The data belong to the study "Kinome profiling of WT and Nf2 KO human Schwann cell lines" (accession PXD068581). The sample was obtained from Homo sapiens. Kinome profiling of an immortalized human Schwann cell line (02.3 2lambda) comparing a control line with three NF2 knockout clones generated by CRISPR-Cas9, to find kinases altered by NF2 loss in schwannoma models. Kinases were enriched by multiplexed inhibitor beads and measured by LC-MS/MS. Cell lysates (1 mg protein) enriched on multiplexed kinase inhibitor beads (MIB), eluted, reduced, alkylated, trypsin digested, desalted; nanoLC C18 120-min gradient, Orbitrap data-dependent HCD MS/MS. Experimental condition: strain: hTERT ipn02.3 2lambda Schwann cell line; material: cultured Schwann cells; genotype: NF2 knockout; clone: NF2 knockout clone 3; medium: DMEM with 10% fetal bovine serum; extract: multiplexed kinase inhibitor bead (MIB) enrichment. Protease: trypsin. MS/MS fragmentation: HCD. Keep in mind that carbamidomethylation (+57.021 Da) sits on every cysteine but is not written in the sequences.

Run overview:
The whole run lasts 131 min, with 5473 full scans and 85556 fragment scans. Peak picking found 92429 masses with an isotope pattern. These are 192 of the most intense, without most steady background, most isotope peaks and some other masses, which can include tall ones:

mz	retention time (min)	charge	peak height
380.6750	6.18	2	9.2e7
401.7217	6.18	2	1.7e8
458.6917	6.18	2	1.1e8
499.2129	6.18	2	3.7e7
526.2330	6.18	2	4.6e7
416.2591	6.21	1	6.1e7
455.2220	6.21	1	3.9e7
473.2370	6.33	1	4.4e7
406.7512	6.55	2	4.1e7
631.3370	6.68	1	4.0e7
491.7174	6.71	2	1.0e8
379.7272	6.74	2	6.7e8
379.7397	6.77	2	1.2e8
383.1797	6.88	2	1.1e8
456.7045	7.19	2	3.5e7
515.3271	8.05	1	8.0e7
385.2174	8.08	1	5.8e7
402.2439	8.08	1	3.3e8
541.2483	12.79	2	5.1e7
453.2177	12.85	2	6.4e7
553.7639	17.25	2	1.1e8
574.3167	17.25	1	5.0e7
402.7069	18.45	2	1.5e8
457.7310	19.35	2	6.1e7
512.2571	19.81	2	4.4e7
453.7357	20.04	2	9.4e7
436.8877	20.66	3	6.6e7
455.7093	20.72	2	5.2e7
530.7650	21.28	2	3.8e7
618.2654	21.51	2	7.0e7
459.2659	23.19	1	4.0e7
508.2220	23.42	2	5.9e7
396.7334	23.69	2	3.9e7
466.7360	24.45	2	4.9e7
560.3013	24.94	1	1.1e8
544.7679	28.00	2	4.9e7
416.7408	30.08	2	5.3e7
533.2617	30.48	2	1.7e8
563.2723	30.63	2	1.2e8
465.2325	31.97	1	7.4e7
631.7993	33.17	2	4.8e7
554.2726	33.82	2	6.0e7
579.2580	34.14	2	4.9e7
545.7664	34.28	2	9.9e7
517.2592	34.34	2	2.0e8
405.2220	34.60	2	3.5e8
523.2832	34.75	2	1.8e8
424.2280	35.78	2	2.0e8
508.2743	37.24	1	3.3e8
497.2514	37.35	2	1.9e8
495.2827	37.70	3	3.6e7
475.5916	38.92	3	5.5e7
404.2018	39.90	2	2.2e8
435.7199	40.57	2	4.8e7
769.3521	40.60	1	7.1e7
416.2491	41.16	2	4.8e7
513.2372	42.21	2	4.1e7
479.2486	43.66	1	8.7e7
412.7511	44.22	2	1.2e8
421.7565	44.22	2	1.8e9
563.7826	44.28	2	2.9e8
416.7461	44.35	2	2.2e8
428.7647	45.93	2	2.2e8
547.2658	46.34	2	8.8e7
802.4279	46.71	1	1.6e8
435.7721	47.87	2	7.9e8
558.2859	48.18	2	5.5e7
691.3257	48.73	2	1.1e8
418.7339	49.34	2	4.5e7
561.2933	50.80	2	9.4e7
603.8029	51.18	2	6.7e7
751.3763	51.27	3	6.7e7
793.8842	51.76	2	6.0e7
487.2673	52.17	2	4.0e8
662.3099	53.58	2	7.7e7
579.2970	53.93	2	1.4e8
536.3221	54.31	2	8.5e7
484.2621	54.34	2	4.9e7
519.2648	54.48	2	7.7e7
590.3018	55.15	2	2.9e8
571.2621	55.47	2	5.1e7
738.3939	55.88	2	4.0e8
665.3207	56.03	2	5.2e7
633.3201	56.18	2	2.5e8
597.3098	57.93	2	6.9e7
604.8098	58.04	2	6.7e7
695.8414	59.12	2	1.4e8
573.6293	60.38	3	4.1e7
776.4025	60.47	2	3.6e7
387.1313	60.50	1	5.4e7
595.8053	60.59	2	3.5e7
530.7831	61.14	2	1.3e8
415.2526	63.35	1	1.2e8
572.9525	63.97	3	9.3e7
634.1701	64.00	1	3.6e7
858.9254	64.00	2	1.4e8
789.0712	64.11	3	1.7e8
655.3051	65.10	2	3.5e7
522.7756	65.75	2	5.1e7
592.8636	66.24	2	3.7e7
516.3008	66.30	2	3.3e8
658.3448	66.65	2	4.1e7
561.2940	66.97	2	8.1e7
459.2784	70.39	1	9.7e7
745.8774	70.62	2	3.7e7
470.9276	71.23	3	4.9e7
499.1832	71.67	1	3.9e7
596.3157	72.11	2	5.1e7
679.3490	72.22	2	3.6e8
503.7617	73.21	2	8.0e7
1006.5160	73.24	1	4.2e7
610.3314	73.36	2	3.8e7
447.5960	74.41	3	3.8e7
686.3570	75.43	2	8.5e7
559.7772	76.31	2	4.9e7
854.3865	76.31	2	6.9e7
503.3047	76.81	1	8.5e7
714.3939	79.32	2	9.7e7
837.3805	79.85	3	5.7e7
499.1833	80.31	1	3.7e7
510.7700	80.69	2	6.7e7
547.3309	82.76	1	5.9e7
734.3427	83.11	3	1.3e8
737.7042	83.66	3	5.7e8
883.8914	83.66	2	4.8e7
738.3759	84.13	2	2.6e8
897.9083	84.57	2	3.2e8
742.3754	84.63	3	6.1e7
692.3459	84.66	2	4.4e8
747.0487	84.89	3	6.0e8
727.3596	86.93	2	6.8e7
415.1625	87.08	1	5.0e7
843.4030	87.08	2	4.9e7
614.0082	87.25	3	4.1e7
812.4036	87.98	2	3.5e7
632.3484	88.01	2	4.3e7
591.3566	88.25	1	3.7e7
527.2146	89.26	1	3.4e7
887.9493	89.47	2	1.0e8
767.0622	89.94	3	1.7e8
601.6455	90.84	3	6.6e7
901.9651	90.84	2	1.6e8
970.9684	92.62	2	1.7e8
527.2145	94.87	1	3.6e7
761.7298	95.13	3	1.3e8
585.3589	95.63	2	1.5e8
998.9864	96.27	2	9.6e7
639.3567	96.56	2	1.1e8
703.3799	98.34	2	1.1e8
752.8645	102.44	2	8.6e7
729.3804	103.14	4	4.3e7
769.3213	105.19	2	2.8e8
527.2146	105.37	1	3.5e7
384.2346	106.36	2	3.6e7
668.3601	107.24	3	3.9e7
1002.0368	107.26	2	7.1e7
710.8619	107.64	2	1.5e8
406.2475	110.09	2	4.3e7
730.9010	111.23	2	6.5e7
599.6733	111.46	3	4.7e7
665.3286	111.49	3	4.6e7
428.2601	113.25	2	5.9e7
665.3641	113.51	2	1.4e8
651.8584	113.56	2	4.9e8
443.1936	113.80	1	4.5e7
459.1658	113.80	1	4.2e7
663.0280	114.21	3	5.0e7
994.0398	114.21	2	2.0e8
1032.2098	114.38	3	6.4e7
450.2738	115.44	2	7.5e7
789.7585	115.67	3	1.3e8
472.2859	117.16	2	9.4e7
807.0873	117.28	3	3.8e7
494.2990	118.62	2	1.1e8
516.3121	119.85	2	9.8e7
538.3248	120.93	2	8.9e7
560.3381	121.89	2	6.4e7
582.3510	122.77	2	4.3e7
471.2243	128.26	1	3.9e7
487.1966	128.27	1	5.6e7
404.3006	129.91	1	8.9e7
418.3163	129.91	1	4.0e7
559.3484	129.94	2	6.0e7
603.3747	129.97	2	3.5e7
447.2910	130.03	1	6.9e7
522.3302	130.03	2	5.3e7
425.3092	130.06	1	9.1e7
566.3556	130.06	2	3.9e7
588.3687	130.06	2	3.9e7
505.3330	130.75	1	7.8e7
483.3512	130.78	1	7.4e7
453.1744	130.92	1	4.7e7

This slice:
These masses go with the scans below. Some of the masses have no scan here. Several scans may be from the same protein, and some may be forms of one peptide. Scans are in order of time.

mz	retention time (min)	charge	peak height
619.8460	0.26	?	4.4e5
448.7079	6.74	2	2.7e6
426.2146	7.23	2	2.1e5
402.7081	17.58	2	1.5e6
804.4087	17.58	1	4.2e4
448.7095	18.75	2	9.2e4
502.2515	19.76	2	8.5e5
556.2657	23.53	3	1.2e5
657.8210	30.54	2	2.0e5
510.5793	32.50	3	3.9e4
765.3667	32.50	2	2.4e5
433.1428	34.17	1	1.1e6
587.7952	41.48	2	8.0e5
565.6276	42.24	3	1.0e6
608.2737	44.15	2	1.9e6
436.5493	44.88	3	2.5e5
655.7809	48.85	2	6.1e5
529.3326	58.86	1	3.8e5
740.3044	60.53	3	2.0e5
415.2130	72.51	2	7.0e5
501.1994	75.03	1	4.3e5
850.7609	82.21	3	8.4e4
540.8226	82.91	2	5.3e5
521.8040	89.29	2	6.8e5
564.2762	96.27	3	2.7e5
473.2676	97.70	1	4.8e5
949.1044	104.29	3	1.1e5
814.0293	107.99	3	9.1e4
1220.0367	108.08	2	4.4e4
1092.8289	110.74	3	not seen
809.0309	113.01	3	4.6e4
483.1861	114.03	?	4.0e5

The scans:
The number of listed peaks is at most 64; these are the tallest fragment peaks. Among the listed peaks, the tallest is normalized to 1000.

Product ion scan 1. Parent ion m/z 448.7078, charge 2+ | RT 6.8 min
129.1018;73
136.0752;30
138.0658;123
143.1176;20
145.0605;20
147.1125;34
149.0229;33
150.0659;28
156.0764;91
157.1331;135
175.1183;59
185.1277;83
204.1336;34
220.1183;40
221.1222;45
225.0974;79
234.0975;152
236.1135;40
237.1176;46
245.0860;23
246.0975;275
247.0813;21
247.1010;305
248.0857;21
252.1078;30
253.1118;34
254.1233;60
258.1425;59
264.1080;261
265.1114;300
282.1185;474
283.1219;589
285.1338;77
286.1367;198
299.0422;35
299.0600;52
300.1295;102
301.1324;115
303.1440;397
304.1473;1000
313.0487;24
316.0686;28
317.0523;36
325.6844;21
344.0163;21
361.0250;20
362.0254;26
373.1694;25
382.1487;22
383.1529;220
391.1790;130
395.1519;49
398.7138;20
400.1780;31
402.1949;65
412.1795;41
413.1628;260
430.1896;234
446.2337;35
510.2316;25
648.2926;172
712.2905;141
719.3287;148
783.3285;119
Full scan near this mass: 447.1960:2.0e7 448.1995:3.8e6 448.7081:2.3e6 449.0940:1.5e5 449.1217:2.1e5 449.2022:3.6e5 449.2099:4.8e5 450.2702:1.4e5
Proposed peptide: IASDM[+15.9949]TSR (possible, 50%)
Peak labels:
648.2926 → y6-CH4SO+
719.3287 → y7-CH4SO+
712.2905 → y6+
157.1331 → a2+
783.3285 → y7+
185.1277 → b2+
175.1183 → y1+
446.2337 → y4-CH4SO+
510.2316 → y4+

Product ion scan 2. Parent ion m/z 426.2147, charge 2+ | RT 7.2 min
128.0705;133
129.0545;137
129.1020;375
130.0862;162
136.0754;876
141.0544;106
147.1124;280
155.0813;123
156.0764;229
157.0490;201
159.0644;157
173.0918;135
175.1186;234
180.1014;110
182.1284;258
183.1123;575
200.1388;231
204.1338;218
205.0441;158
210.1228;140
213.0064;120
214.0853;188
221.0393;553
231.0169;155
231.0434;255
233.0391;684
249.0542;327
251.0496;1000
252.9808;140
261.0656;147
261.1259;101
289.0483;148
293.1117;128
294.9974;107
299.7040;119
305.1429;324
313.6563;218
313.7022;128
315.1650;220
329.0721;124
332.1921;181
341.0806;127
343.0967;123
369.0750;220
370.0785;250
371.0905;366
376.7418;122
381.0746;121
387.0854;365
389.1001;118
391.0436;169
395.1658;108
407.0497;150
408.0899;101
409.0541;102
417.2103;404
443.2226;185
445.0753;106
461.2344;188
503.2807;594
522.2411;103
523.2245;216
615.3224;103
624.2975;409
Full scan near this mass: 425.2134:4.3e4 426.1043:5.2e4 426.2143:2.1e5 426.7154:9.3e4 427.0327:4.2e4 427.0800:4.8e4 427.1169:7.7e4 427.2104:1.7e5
Proposed peptide: QVYEQGK (confident, 99%)
Peak labels:
136.0754 → immonium Y
624.2975 → y5+
417.2103 → precursor-H2O++
129.1020 → y1-H2O+
147.1124 → y1+
200.1388 → a2+
315.1650 → y3-NH3+
204.1338 → y2+
461.2344 → y4+
443.2226 → y4-H2O+
332.1921 → y3+
130.0862 → y1-NH3+
210.1228 → b2-H2O+

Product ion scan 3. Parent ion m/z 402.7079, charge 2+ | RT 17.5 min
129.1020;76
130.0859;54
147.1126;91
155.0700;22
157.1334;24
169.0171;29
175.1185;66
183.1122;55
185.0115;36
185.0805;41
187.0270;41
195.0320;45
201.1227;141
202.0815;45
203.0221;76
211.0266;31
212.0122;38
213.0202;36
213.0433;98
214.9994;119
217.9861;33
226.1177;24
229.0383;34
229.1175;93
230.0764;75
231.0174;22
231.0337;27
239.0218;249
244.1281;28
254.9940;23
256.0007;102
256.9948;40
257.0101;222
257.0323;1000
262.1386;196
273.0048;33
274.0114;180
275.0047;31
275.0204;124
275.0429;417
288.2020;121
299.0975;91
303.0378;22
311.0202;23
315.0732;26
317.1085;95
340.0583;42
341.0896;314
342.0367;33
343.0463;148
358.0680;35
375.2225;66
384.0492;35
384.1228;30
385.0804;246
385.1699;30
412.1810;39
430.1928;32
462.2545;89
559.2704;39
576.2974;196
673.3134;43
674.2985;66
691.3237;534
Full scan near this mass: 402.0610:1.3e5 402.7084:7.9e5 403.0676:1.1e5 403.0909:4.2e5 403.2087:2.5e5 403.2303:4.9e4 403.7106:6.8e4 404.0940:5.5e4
Proposed peptide: IDNSLDK (probable, 95%)
Peak labels:
691.3237 → y6+
576.2974 → y5+
262.1386 → y2+
201.1227 → a2+
317.1085 → internal-DNS
229.1175 → b2+
299.0975 → internal-DNS-H2O
147.1126 → y1+
462.2545 → y4+
129.1020 → y1-H2O+
375.2225 → y3+
674.2985 → y6-NH3+
130.0859 → y1-NH3+
673.3134 → y6-H2O+
412.1810 → b4-H2O+
559.2704 → y5-NH3+
430.1928 → b4+
244.1281 → y2-H2O+

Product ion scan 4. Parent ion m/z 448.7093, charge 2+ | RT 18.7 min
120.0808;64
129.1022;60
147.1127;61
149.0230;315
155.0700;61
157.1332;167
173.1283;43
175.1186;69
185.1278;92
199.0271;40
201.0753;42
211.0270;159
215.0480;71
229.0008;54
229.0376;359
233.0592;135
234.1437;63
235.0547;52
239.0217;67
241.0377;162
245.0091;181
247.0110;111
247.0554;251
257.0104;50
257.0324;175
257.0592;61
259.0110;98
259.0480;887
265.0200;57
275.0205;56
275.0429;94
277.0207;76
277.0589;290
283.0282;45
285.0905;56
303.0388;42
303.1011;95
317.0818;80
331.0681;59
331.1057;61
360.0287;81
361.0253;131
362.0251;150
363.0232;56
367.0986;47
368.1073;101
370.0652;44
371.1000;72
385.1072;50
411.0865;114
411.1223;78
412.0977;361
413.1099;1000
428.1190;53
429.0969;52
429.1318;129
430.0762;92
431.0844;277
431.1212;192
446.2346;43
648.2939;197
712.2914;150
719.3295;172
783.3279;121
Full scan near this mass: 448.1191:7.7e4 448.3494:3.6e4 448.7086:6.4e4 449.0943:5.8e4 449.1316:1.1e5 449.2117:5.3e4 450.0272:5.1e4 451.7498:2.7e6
Proposed peptide: IASDM[+15.9949]TSR (possible, 45%)
Peak labels:
648.2939 → y6-CH4SO+
719.3295 → y7-CH4SO+
157.1332 → a2+
712.2914 → y6+
783.3279 → y7+
185.1278 → b2+
175.1186 → y1+
446.2346 → y4-CH4SO+

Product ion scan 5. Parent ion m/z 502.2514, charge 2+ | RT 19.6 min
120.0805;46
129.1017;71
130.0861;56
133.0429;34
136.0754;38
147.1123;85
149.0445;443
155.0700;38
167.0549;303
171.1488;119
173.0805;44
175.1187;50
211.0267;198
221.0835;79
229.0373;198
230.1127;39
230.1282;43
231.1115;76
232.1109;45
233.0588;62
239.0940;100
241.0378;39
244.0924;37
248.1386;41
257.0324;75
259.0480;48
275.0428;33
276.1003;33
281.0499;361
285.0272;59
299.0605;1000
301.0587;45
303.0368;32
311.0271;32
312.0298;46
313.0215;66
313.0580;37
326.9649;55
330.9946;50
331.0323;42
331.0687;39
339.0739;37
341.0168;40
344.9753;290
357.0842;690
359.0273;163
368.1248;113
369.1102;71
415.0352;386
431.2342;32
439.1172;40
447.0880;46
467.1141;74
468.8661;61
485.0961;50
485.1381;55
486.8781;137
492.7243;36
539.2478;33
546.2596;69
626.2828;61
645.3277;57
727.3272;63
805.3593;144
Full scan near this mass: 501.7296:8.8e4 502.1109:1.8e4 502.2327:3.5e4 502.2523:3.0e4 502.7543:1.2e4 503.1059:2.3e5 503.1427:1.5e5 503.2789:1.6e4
Proposed peptide: VVCVDQQR (likely, 80%)
Peak labels:
805.3593 → y6+
171.1488 → a2+
546.2596 → y4+
645.3277 → y5+
175.1187 → y1+
133.0429 → immonium C(cam)
431.2342 → y3+

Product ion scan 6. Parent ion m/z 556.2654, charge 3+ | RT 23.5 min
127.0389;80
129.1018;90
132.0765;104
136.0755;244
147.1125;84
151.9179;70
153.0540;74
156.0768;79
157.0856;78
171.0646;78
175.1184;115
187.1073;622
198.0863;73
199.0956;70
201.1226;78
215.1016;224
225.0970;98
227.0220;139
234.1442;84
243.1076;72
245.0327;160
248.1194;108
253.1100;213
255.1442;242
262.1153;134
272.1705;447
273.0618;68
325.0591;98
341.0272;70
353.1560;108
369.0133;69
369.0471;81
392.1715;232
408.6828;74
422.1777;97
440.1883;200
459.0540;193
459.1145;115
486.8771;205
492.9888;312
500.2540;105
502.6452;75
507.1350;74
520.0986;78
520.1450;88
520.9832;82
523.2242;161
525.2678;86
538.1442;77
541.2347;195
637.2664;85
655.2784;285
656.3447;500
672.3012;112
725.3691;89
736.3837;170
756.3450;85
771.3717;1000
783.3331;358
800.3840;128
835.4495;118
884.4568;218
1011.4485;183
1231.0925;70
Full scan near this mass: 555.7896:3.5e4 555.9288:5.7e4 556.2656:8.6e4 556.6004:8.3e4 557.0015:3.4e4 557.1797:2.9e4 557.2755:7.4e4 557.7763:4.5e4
Proposed peptide: HSQSTNQLDVGNNPR (confident, 99%)
Peak labels:
771.3717 → y7+
187.1073 → internal-DV-CO
656.3447 → y6+
272.1705 → y2+
783.3331 → b7+
655.2784 → b6+
255.1442 → y2-NH3+
392.1715 → b7++
215.1016 → internal-DV
884.4568 → y8+
440.1883 → b4+
541.2347 → b5+
1011.4485 → b9+
523.2242 → b5-H2O+
262.1153 → b5-H2O++
175.1184 → y1+
353.1560 → b3+
500.2540 → y4+
225.0970 → b2+
422.1777 → b4-H2O+
637.2664 → b6-H2O+
243.1076 → internal-NQ

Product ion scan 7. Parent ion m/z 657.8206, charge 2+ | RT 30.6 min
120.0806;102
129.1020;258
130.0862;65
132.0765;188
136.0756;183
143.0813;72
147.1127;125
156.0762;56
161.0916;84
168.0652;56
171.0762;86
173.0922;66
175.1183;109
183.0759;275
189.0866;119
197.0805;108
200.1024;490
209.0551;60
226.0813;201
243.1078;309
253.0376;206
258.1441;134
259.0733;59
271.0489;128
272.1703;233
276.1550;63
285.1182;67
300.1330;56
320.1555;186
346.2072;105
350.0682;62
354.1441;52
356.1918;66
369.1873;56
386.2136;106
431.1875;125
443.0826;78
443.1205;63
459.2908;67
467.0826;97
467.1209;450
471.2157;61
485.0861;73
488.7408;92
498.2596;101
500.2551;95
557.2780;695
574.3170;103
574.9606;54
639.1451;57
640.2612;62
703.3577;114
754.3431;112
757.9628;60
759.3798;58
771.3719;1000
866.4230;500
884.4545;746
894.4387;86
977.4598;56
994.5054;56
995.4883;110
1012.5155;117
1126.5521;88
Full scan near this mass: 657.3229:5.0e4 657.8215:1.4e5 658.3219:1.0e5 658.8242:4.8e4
Against scan 6, the neutral mass is about 352.15 Da lighter. Shared peaks include that scan's y1+, y2+, y4+, y7+ and y8+. Moved by the same mass: that scan's b5+ to 189.0866 (b2+ here), b7+ to 431.1875 (b4+ here).
Proposed peptide: STNQLDVGNNPR (confident, 99%)
Peak labels:
771.3719 → y7+
884.4545 → y8+
557.2780 → y5+
243.1078 → internal-NQ
272.1703 → y2+
431.1875 → b4+
189.0866 → b2+
1012.5155 → y9+
754.3431 → y7-NH3+
995.4883 → y9-NH3+
175.1183 → y1+
386.2136 → y3+
500.2551 → y4+
1126.5521 → y10+
171.0762 → b2-H2O+
161.0916 → a2+
285.1182 → b3-H2O+
356.1918 → internal-NQL
471.2157 → internal-NQLD
994.5054 → y9-H2O+
369.1873 → y3-NH3+

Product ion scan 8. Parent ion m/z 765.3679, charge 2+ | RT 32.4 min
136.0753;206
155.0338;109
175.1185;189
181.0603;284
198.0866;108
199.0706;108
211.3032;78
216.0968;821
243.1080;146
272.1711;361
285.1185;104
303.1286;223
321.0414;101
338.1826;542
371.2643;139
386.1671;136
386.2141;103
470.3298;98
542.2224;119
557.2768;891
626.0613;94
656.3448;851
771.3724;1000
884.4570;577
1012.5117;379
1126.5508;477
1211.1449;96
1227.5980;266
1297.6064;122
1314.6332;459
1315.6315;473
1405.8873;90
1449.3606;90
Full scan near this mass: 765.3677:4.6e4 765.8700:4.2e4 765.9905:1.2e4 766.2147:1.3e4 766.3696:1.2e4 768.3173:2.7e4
Compared with scan 6, the neutral mass is about 137.05 Da lighter. Shared peaks include that scan's y1+, y2+, y6+, y7+ and y8+. Shifted by that mass: scan 6's b3+ to 216.0968 (b2+ here), b4+ to 303.1286 (b3+ here).
Proposed peptide: SQSTNQLDVGNNPR (confident, 99%)
Peak labels:
771.3724 → y7+
557.2768 → y5+
656.3448 → y6+
216.0968 → b2+
884.4570 → y8+
1126.5508 → y10+
1315.6315 → y12+ iso1
1314.6332 → y12+
1012.5117 → y9+
272.1711 → y2+
1227.5980 → y11+
303.1286 → b3+
175.1185 → y1+
243.1080 → internal-NQ
386.1671 → b4-H2O+
1297.6064 → y12-NH3+
198.0866 → b2-H2O+
199.0706 → b2-NH3+
285.1185 → b3-H2O+
386.2141 → y3+

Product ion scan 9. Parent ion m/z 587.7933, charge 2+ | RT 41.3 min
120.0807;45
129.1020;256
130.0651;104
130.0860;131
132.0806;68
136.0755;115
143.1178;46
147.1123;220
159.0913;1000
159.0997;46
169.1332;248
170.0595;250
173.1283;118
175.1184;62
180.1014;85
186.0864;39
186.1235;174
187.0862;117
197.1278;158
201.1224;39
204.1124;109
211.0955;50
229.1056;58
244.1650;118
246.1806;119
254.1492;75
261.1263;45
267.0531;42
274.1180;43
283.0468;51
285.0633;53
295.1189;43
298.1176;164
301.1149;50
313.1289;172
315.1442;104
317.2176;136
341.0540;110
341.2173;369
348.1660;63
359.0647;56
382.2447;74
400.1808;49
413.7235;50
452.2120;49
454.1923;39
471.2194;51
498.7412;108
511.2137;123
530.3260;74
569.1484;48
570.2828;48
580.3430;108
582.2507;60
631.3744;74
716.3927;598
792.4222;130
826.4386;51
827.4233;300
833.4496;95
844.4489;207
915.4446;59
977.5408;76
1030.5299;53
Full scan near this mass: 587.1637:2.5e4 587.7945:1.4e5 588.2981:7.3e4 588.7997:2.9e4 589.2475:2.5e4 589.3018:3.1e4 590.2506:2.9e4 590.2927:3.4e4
Proposed peptide: GSWQGENVAVK (confident, 99%)
Peak labels:
159.0913 → immonium W
716.3927 → y7+
827.4233 → y8-NH3+
129.1020 → y1-H2O+
147.1123 → y1+
844.4489 → y8+
313.1289 → b3-H2O+
317.2176 → y3+
130.0860 → y1-NH3+
246.1806 → y2+
530.3260 → y5+
1030.5299 → y9+
826.4386 → y8-H2O+
301.1149 → internal-GEN
413.7235 → y8-H2O++
400.1808 → internal-GENV

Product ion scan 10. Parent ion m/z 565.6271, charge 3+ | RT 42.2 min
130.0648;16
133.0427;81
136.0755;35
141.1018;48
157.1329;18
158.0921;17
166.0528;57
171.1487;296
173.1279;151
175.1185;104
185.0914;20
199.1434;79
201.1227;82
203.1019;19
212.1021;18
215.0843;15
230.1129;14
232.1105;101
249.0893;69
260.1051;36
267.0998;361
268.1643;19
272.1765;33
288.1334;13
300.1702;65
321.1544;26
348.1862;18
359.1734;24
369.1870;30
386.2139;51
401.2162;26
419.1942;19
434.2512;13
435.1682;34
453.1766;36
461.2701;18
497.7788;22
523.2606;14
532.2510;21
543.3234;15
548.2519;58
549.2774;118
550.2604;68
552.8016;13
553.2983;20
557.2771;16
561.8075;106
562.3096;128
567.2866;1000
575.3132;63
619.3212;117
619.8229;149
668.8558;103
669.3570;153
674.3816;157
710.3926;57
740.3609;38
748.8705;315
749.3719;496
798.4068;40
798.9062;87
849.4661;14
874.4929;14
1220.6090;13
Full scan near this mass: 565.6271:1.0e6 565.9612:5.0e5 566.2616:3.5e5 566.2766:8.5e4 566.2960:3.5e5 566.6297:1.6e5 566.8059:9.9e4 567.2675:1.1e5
Proposed peptide: VVCVDQQRPNIPNR (confident, 99%)
Peak labels:
749.3719 → y12++ iso1
748.8705 → y12++
171.1487 → a2+
669.3570 → y11++ iso1
619.8229 → y10++ iso1
562.3096 → y9++ iso1
619.3212 → y10++
561.8075 → y9++
175.1185 → y1+
668.8558 → y11++
133.0427 → immonium C(cam)
199.1434 → b2+
710.3926 → y6+
386.2139 → y3+
798.4068 → y13++
740.3609 → y12-NH3++
369.1870 → y3-NH3+
359.1734 → b3+
497.7788 → y8++
553.2983 → y9-NH3++
158.0921 → y1-NH3+
849.4661 → y7-NH3+
1220.6090 → y10-NH3+

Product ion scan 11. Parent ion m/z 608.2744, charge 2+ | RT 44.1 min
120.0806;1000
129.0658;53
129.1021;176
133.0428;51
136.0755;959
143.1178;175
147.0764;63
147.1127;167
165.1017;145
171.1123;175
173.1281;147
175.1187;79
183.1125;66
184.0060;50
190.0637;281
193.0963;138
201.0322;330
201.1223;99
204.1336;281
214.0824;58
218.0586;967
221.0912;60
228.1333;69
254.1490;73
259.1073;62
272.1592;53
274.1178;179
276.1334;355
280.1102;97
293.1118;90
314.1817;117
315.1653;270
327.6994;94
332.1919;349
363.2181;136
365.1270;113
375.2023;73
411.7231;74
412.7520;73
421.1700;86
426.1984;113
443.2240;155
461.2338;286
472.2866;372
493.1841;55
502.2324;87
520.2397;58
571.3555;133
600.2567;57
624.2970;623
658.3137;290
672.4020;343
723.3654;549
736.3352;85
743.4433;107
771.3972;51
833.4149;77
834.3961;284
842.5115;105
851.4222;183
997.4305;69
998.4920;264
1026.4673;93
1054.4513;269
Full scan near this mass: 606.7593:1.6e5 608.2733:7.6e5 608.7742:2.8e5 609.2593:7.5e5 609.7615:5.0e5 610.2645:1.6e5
Relative to scan 2, the neutral mass is about 364.12 Da heavier. The peaks in common include that scan's y1+, y2+, y3+, y4+ and y5+.
Proposed peptide: GCFQVYEQGK (confident, 99%)
Peak labels:
120.0806 → immonium F
218.0586 → b2+
136.0755 → immonium Y
624.2970 → y5+
723.3654 → y6+
276.1334 → internal-FQ
332.1919 → y3+
461.2338 → y4+
834.3961 → y7-NH3+
204.1336 → y2+
190.0637 → a2+
315.1653 → y3-NH3+
998.4920 → y8+
851.4222 → y7+
129.1021 → y1-H2O+
147.1127 → y1+
443.2240 → y4-H2O+
314.1817 → y3-H2O+
365.1270 → b3+
293.1118 → internal-YE
421.1700 → internal-YEQ
833.4149 → y7-H2O+
375.2023 → internal-FQV
228.1333 → internal-QV
520.2397 → internal-QVYE
493.1841 → b4+
133.0428 → immonium C(cam)

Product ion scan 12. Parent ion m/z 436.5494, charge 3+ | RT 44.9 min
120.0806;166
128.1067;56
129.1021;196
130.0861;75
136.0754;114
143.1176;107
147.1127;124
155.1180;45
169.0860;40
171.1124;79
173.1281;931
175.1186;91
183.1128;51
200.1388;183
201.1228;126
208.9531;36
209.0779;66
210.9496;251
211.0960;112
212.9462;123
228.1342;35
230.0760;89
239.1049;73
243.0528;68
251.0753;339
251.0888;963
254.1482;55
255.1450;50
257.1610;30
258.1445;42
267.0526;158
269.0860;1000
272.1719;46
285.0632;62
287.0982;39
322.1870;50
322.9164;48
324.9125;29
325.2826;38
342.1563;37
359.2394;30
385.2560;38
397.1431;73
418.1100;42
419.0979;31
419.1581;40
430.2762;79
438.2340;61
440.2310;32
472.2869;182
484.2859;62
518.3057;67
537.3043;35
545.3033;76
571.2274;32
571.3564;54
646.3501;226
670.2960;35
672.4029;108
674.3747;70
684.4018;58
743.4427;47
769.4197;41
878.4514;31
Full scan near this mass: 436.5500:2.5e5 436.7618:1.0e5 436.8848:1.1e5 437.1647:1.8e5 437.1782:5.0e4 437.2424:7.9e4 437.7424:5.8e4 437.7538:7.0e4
Proposed peptide: SINDGFHVYQK (probable, 90%)
Peak labels:
173.1281 → a2+
129.1021 → y1-H2O+
120.0806 → immonium F
201.1228 → b2+
147.1127 → y1+
136.0754 → immonium Y
130.0861 → y1-NH3+
438.2340 → y3+
183.1128 → b2-H2O+
258.1445 → y2-NH3+
287.0982 → internal-NDG
342.1563 → internal-GFH
537.3043 → y4+
878.4514 → y7+
257.1610 → y2-H2O+

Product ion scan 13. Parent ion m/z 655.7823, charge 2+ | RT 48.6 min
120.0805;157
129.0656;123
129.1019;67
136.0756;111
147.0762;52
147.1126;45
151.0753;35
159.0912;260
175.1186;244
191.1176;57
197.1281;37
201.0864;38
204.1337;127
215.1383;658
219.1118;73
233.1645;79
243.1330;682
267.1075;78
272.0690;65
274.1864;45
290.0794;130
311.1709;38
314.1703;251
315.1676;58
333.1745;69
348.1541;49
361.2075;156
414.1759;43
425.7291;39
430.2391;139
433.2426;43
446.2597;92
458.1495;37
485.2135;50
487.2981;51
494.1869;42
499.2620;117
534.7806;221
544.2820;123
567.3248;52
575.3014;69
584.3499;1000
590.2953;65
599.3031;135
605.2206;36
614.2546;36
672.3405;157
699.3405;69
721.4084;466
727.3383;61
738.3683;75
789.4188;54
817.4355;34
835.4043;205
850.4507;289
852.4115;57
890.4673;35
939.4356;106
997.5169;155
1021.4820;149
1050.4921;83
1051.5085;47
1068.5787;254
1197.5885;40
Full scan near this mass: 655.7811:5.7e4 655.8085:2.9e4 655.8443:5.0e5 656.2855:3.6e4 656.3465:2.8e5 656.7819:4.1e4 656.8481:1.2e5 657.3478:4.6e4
Proposed peptide: ECWYQNPSAR (confident, 99%)
Peak labels:
159.0912 → immonium W
175.1186 → y1+
835.4043 → y7+
672.3405 → y6+
1021.4820 → y8+
430.2391 → y4+
290.0794 → b2+
544.2820 → y5+
136.0756 → immonium Y
272.0690 → b2-H2O+
458.1495 → b3-H2O+
Apparently also in the isolation window: LEAFEHPNVVR/2 at m/z 655.84, with b2+ 243.1330, y2+ 274.1864, b3+ 314.1703, y4+ 487.2981, y5+ 584.3499, y6+ 721.4084, b6+ 727.3383, y7+ 850.4507, y8+ 997.5169

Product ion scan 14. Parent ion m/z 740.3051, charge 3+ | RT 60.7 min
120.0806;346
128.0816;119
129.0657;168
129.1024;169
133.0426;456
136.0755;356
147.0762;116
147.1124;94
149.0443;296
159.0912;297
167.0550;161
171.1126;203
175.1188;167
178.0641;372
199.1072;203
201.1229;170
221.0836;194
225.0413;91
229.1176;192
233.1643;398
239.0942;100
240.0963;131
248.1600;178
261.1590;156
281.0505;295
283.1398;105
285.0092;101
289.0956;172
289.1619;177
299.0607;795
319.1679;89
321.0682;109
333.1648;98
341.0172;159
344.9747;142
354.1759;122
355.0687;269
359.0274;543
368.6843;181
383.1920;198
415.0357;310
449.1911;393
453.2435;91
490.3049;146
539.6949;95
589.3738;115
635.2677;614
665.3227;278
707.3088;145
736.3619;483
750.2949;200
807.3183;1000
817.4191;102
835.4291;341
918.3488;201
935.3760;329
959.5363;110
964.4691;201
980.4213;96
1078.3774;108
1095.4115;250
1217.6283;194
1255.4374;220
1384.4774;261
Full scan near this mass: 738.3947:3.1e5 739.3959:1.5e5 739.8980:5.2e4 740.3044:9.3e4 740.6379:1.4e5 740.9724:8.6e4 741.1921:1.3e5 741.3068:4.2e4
Proposed peptide: TPPSPGQAVECCQGDWCNR (confident, 99%)
Peak labels:
807.3183 → y6+
635.2677 → y4+
736.3619 → b8+
133.0426 → immonium C(cam)
449.1911 → y3+
835.4291 → b9+
935.3760 → y7+
159.0912 → immonium W
665.3227 → b7+
1384.4774 → y10+
1095.4115 → y8+
1255.4374 → y9+
199.1072 → b2+
171.1126 → a2+
964.4691 → b10+
918.3488 → y7-NH3+
750.2949 → y5+
383.1920 → b4+
229.1176 → internal-VE
289.1619 → y2+
289.0956 → internal-CQ
201.1229 → internal-VE-CO
175.1188 → y1+
354.1759 → internal-PGQA
321.0682 → internal-CC
1078.3774 → y8-NH3+
283.1398 → internal-PGQ
817.4191 → b9-H2O+
539.6949 → y8-NH3++
453.2435 → internal-PGQAV

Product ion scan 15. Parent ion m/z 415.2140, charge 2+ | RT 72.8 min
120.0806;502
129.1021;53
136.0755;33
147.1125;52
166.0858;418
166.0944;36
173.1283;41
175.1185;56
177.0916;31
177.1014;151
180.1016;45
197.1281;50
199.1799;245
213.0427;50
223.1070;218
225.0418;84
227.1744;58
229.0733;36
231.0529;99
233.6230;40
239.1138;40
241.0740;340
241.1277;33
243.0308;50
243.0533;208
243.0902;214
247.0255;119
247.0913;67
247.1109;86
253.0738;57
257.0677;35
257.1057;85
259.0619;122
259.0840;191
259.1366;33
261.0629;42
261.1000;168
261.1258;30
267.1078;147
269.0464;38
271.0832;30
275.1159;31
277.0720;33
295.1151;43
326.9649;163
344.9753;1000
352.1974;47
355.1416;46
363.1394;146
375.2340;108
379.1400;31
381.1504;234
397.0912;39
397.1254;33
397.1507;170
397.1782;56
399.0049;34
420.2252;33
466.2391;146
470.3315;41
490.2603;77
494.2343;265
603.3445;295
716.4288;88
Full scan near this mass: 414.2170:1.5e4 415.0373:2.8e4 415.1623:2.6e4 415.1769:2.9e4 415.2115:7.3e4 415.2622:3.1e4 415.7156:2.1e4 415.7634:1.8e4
Proposed peptide: HENILGF (confident, 98%)
Peak labels:
120.0806 → immonium F
166.0858 → y1+
494.2343 → b4+
381.1504 → b3+
223.1070 → y2+
267.1078 → b2+
466.2391 → a4+
363.1394 → b3-H2O+
239.1138 → a2+

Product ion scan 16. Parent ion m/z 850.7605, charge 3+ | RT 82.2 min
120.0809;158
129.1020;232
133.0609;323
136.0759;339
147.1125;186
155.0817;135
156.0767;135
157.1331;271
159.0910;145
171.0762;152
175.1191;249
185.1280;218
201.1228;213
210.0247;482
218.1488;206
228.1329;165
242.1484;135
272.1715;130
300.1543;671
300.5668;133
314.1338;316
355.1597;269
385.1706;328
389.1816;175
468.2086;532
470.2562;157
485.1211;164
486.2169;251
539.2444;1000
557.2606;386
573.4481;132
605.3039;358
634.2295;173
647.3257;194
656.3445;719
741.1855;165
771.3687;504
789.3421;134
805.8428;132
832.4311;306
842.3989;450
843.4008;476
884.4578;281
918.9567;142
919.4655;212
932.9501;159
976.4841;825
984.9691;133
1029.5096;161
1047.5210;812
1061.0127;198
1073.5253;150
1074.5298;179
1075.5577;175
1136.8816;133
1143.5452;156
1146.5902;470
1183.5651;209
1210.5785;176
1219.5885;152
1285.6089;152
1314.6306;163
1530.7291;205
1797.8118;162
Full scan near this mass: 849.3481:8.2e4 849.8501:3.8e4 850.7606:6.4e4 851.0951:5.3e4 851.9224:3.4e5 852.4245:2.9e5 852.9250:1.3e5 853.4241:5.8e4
Compared with scan 6, this peptide measures about 883.49 Da heavier. Shared peaks include scan 6's y1+, y2+, y6+, y7+ and y8+.
Proposed peptide: IADLGLAVMHSQSTNQLDVGNNPR (probable, 90%)
Peak labels:
656.3445 → y6+
300.1543 → b3+
771.3687 → y7+
605.3039 → y11-H2O++
884.4578 → y8+
157.1331 → a2+
175.1191 → y1+
185.1280 → b2+
1183.5651 → y22++
1061.0127 → y20-NH3++
1074.5298 → b21-NH3++
1210.5785 → y11-NH3+
1314.6306 → y12+
1797.8118 → y16+
470.2562 → b5+
242.1484 → internal-GLA
272.1715 → y2+

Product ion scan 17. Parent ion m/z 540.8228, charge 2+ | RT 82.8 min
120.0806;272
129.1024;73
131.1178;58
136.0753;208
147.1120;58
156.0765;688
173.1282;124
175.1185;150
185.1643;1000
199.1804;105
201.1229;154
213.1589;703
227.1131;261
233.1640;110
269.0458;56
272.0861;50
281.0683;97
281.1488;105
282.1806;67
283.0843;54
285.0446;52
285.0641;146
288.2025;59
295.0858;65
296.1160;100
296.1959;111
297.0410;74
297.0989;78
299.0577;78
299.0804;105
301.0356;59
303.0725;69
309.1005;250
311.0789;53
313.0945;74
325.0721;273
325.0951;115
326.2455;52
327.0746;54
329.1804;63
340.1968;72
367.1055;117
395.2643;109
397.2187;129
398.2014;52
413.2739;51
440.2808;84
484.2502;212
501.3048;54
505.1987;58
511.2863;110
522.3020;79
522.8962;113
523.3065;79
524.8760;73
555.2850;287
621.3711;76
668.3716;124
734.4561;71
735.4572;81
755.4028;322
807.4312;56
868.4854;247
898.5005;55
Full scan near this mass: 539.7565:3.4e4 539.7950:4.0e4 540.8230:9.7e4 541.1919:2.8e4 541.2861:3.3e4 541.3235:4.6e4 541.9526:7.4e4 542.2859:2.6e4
Proposed peptide: IVLSIASGLAH (confident, 99%)
Peak labels:
185.1643 → a2+
213.1589 → b2+
156.0765 → y1+
755.4028 → y8+
555.2850 → y6+
227.1131 → y2+
868.4854 → y9+
484.2502 → y5+
201.1229 → internal-LS
397.2187 → y4+
173.1282 → internal-LS-CO
668.3716 → y7+
395.2643 → b4-H2O+
340.1968 → y3+
329.1804 → internal-IASG
326.2455 → b3+
413.2739 → b4+

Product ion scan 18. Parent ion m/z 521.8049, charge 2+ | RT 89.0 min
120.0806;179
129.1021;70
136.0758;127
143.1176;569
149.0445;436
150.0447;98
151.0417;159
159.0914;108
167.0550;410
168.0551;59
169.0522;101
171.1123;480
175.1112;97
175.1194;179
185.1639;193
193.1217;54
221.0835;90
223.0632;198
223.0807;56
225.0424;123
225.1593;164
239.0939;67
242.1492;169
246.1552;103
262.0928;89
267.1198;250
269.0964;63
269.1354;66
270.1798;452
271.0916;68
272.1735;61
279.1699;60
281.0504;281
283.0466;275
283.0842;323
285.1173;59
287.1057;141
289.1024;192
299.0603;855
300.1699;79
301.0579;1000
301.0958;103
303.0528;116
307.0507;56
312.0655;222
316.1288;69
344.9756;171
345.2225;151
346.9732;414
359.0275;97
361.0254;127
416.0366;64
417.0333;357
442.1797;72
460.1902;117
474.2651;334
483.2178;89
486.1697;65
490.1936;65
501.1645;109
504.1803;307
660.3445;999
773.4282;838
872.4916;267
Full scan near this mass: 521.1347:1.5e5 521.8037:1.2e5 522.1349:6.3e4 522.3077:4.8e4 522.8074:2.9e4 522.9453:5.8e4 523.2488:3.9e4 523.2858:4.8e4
Proposed peptide: GLVLWEVAR (confident, 99%)
Peak labels:
660.3445 → y5+
773.4282 → y6+
143.1176 → a2+
171.1123 → b2+
270.1798 → b3+
474.2651 → y4+
872.4916 → y7+
175.1194 → y1+
345.2225 → y3+
159.0914 → immonium W
246.1552 → y2+

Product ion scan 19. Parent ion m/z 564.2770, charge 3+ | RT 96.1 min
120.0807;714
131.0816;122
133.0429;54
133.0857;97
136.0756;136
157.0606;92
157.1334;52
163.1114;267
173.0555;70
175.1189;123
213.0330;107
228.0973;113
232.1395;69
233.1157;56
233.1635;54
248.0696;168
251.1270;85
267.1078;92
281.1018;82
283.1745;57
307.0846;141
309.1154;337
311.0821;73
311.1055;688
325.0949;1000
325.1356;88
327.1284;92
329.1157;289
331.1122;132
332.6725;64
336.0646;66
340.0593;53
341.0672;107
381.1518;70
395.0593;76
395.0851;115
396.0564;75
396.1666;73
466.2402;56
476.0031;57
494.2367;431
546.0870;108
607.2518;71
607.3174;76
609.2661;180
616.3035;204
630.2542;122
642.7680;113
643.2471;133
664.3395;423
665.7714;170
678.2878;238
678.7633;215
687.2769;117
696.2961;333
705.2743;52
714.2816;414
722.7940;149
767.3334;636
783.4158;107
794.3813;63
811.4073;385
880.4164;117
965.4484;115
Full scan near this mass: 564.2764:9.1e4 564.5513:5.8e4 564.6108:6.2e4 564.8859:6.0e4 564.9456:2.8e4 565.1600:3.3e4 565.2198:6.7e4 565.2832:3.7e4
Relative to scan 15, the neutral mass is about 861.40 Da heavier. Recurring here: scan 15's b2+, b3+ and b4+.
Proposed peptide: HENILGFIASDMTSR (confident, 99%)
Peak labels:
120.0807 → immonium F
767.3334 → y7+
494.2367 → b4+
664.3395 → b6+
811.4073 → b7+
696.2961 → y6+
678.2878 → y6-H2O+
609.2661 → y5+
175.1189 → y1+
880.4164 → y8+
783.4158 → a7+
267.1078 → b2+
607.3174 → b5+
381.1518 → b3+
332.6725 → b6++
794.3813 → b7-NH3+
466.2402 → a4+

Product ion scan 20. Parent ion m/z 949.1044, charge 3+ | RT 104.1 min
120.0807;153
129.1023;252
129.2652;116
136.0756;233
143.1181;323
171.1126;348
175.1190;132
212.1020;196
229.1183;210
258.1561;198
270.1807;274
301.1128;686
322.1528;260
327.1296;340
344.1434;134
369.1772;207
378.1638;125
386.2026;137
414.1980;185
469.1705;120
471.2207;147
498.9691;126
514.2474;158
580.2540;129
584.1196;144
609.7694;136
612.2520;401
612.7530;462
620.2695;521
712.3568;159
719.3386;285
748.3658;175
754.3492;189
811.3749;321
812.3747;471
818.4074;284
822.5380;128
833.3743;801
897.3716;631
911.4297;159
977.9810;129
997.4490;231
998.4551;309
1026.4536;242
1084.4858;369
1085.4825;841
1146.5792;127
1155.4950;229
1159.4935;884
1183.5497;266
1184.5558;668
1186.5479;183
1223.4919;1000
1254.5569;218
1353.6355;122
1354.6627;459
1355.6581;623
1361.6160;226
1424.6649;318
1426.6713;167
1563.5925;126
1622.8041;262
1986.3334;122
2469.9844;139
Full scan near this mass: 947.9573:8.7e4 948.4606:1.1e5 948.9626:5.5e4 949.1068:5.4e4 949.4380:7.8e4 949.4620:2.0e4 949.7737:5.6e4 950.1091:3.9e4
Proposed peptide: GIVEDYKPPFYDVVPNDPSFEDM[+15.9949]R (probable, 90%)
Peak labels:
1223.4919 → y10+
1159.4935 → y10-CH4SO+
833.3743 → y7-CH4SO+
897.3716 → y7+
620.2695 → internal-PPFYD
612.7530 → y10++ iso1
612.2520 → y10++
171.1126 → b2+
327.1296 → internal-PND
143.1181 → a2+
1424.6649 → b12+
719.3386 → internal-PPFYDV
270.1807 → b3+
1622.8041 → b14+
322.1528 → y2+
136.0756 → immonium Y
258.1561 → y2-CH4SO+
514.2474 → b5+
120.0807 → immonium F
344.1434 → internal-VED
175.1190 → y1+
580.2540 → y10-CH4SO++
1146.5792 → b10+
378.1638 → internal-YDV

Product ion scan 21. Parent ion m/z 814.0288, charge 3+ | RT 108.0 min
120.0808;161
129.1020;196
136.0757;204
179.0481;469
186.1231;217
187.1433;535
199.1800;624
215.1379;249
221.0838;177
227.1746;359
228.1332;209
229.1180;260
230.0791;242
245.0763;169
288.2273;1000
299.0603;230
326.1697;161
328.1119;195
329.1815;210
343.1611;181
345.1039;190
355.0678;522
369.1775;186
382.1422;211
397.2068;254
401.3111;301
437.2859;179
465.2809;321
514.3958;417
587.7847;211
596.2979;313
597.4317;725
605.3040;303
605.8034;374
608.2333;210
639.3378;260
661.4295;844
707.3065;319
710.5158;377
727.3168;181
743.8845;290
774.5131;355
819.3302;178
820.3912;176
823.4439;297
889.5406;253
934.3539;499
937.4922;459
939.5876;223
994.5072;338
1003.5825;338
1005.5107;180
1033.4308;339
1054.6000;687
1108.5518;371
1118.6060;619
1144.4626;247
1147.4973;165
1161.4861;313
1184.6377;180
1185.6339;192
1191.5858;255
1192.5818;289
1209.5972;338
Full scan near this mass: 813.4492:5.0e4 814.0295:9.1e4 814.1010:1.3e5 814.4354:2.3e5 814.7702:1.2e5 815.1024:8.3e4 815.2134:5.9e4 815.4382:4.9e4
Proposed peptide: YM[+15.9949]APEVLDETIQVDCFDSYK as its M+1 isotope (probable, 90%)
Peak labels:
934.3539 → y7+
1033.4308 → y8+
707.3065 → b6+
1161.4861 → y9+
397.2068 → y3+
1144.4626 → y9-NH3+
382.1422 → b3+
608.2333 → b5+
136.0757 → immonium Y
129.1020 → y1-H2O+
819.3302 → y6+
820.3912 → b7+
1147.4973 → b10-H2O+
120.0808 → immonium F

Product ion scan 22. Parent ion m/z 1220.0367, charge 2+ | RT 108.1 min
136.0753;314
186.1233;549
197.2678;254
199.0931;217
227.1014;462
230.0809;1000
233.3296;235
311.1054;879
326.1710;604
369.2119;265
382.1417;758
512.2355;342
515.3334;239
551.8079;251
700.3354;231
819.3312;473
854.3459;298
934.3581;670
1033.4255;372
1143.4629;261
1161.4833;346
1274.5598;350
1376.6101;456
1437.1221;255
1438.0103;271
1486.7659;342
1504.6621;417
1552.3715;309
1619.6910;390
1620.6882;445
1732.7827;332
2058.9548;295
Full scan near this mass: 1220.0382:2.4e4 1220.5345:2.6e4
Proposed peptide: YM[+15.9949]APEVLDETIQVDCFDSYK (confident, 99%)
Peak labels:
311.1054 → b2+
382.1417 → b3+
934.3581 → y7+
326.1710 → internal-PEV
819.3312 → y6+
227.1014 → internal-PE
1620.6882 → y13+ iso1
1504.6621 → y12+
1619.6910 → y13+
1033.4255 → y8+
1274.5598 → y10+
1161.4833 → y9+
512.2355 → y4+
1732.7827 → y14+
136.0753 → immonium Y

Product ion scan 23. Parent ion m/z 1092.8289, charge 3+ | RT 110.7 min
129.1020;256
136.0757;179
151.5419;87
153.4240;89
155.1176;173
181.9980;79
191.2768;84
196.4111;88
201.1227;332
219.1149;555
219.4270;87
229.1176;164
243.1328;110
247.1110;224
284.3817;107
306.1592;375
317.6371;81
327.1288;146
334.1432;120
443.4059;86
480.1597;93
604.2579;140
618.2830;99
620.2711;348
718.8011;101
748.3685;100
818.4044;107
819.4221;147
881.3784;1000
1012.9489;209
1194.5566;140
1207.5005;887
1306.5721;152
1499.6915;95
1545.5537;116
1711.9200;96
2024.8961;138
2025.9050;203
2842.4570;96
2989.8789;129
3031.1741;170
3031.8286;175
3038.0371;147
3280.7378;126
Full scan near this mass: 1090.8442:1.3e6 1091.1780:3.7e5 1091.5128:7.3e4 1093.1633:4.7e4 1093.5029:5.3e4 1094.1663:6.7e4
Proposed peptide: M[+15.9949]VSNGIVEDYKPPFYDVVPNDPSFEDMR (probable, 90%)
Peak labels:
881.3784 → y7+
1207.5005 → y10+
219.1149 → a2+
306.1592 → y2+
620.2711 → internal-PPFYD
201.1227 → internal-VE-CO
247.1110 → b2+
1012.9489 → y17++
2025.9050 → y17+ iso1
136.0757 → immonium Y
229.1176 → internal-VE
1306.5721 → y11+
327.1288 → internal-PND
604.2579 → y10++
2024.8961 → y17+
334.1432 → b3+
618.2830 → b6+

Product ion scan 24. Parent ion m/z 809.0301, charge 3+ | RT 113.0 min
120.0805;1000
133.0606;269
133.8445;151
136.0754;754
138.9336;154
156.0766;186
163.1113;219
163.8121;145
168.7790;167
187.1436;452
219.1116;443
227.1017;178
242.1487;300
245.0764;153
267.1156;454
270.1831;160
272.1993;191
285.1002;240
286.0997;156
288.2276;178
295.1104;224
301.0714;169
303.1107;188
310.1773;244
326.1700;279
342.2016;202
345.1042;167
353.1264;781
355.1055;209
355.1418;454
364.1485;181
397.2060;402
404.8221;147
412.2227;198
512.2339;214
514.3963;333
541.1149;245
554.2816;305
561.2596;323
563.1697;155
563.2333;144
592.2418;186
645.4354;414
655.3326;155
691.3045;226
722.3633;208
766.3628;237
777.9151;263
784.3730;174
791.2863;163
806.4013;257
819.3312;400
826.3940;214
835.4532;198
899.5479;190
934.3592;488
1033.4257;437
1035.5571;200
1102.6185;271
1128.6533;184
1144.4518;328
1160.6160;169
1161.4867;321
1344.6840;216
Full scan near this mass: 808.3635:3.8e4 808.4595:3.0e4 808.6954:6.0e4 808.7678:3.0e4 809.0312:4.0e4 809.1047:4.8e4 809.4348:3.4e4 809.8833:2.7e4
Proposed peptide: YMAPEVLDETIQVDCFDSYK as its M+2 isotope (confident, 99%)
Peak labels:
120.0805 → immonium F
136.0754 → immonium Y
934.3592 → y7+
267.1156 → a2+
1033.4257 → y8+
397.2060 → y3+
819.3312 → y6+
1144.4518 → y9-NH3+
1161.4867 → y9+
554.2816 → internal-PEVLD
326.1700 → internal-PEV
310.1773 → y2+
691.3045 → b6+
295.1104 → b2+
512.2339 → y4+
342.2016 → internal-EVL
592.2418 → b5+

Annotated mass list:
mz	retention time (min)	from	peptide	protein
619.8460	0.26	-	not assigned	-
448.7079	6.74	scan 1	IASDM[+15.9949]TSR (only a guess)	ACVR1 (or a close relative), if the peptide is right
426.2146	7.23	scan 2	QVYEQGK	ACVR1
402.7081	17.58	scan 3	IDNSLDK	ACVR1 (or a close relative)
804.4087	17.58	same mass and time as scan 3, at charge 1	IDNSLDK	ACVR1 (or a close relative)
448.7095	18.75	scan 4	IASDM[+15.9949]TSR (only a guess)	ACVR1 (or a close relative), if the peptide is right
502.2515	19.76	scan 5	VVCVDQQR (uncertain)	ACVR1, if the peptide is right
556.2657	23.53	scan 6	HSQSTNQLDVGNNPR	ACVR1
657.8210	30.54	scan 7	STNQLDVGNNPR	ACVR1
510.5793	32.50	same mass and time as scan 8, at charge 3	SQSTNQLDVGNNPR	ACVR1
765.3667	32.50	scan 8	SQSTNQLDVGNNPR	ACVR1
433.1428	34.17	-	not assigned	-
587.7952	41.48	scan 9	GSWQGENVAVK	ACVR1
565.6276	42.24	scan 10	VVCVDQQRPNIPNR	ACVR1
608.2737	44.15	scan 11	GCFQVYEQGK	ACVR1
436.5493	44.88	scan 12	SINDGFHVYQK	ACVR1
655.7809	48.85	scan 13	ECWYQNPSAR	ACVR1
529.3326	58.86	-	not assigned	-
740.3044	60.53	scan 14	TPPSPGQAVECCQGDWCNR	ACVR1
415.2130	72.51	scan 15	HENILGF	ACVR1 (or a close relative)
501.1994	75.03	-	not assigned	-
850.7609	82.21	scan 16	IADLGLAVMHSQSTNQLDVGNNPR	ACVR1
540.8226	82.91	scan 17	IVLSIASGLAH	ACVR1
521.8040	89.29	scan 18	GLVLWEVAR	ACVR1
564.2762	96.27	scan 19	HENILGFIASDMTSR	ACVR1
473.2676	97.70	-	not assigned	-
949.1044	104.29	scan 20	GIVEDYKPPFYDVVPNDPSFEDM[+15.9949]R	ACVR1
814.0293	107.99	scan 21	YM[+15.9949]APEVLDETIQVDCFDSYK as its M+1 isotope	ACVR1
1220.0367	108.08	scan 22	YM[+15.9949]APEVLDETIQVDCFDSYK	ACVR1
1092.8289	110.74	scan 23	M[+15.9949]VSNGIVEDYKPPFYDVVPNDPSFEDMR	ACVR1
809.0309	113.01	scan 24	YMAPEVLDETIQVDCFDSYK as its M+2 isotope	ACVR1
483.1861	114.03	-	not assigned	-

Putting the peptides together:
- Scans 2, 3, 6, 7, 8, 9, 10, 11, 12, 13, 14, 15, 16, 17, 18, 19, 20, 21, 22, 23 and 24: 19 peptides of Activin receptor type-1 (ACVR1, Q04771). These scans cover residues 58-78, 83-101, 225-235, 259-273, 308-318, 352-375, 381-400, 408-416, 418-445, 447-460, 476-485 and 498-504 of its 509 residues. 2 of the peptides could also come from a close relative. Scans 1, 4 and 5 may belong here too.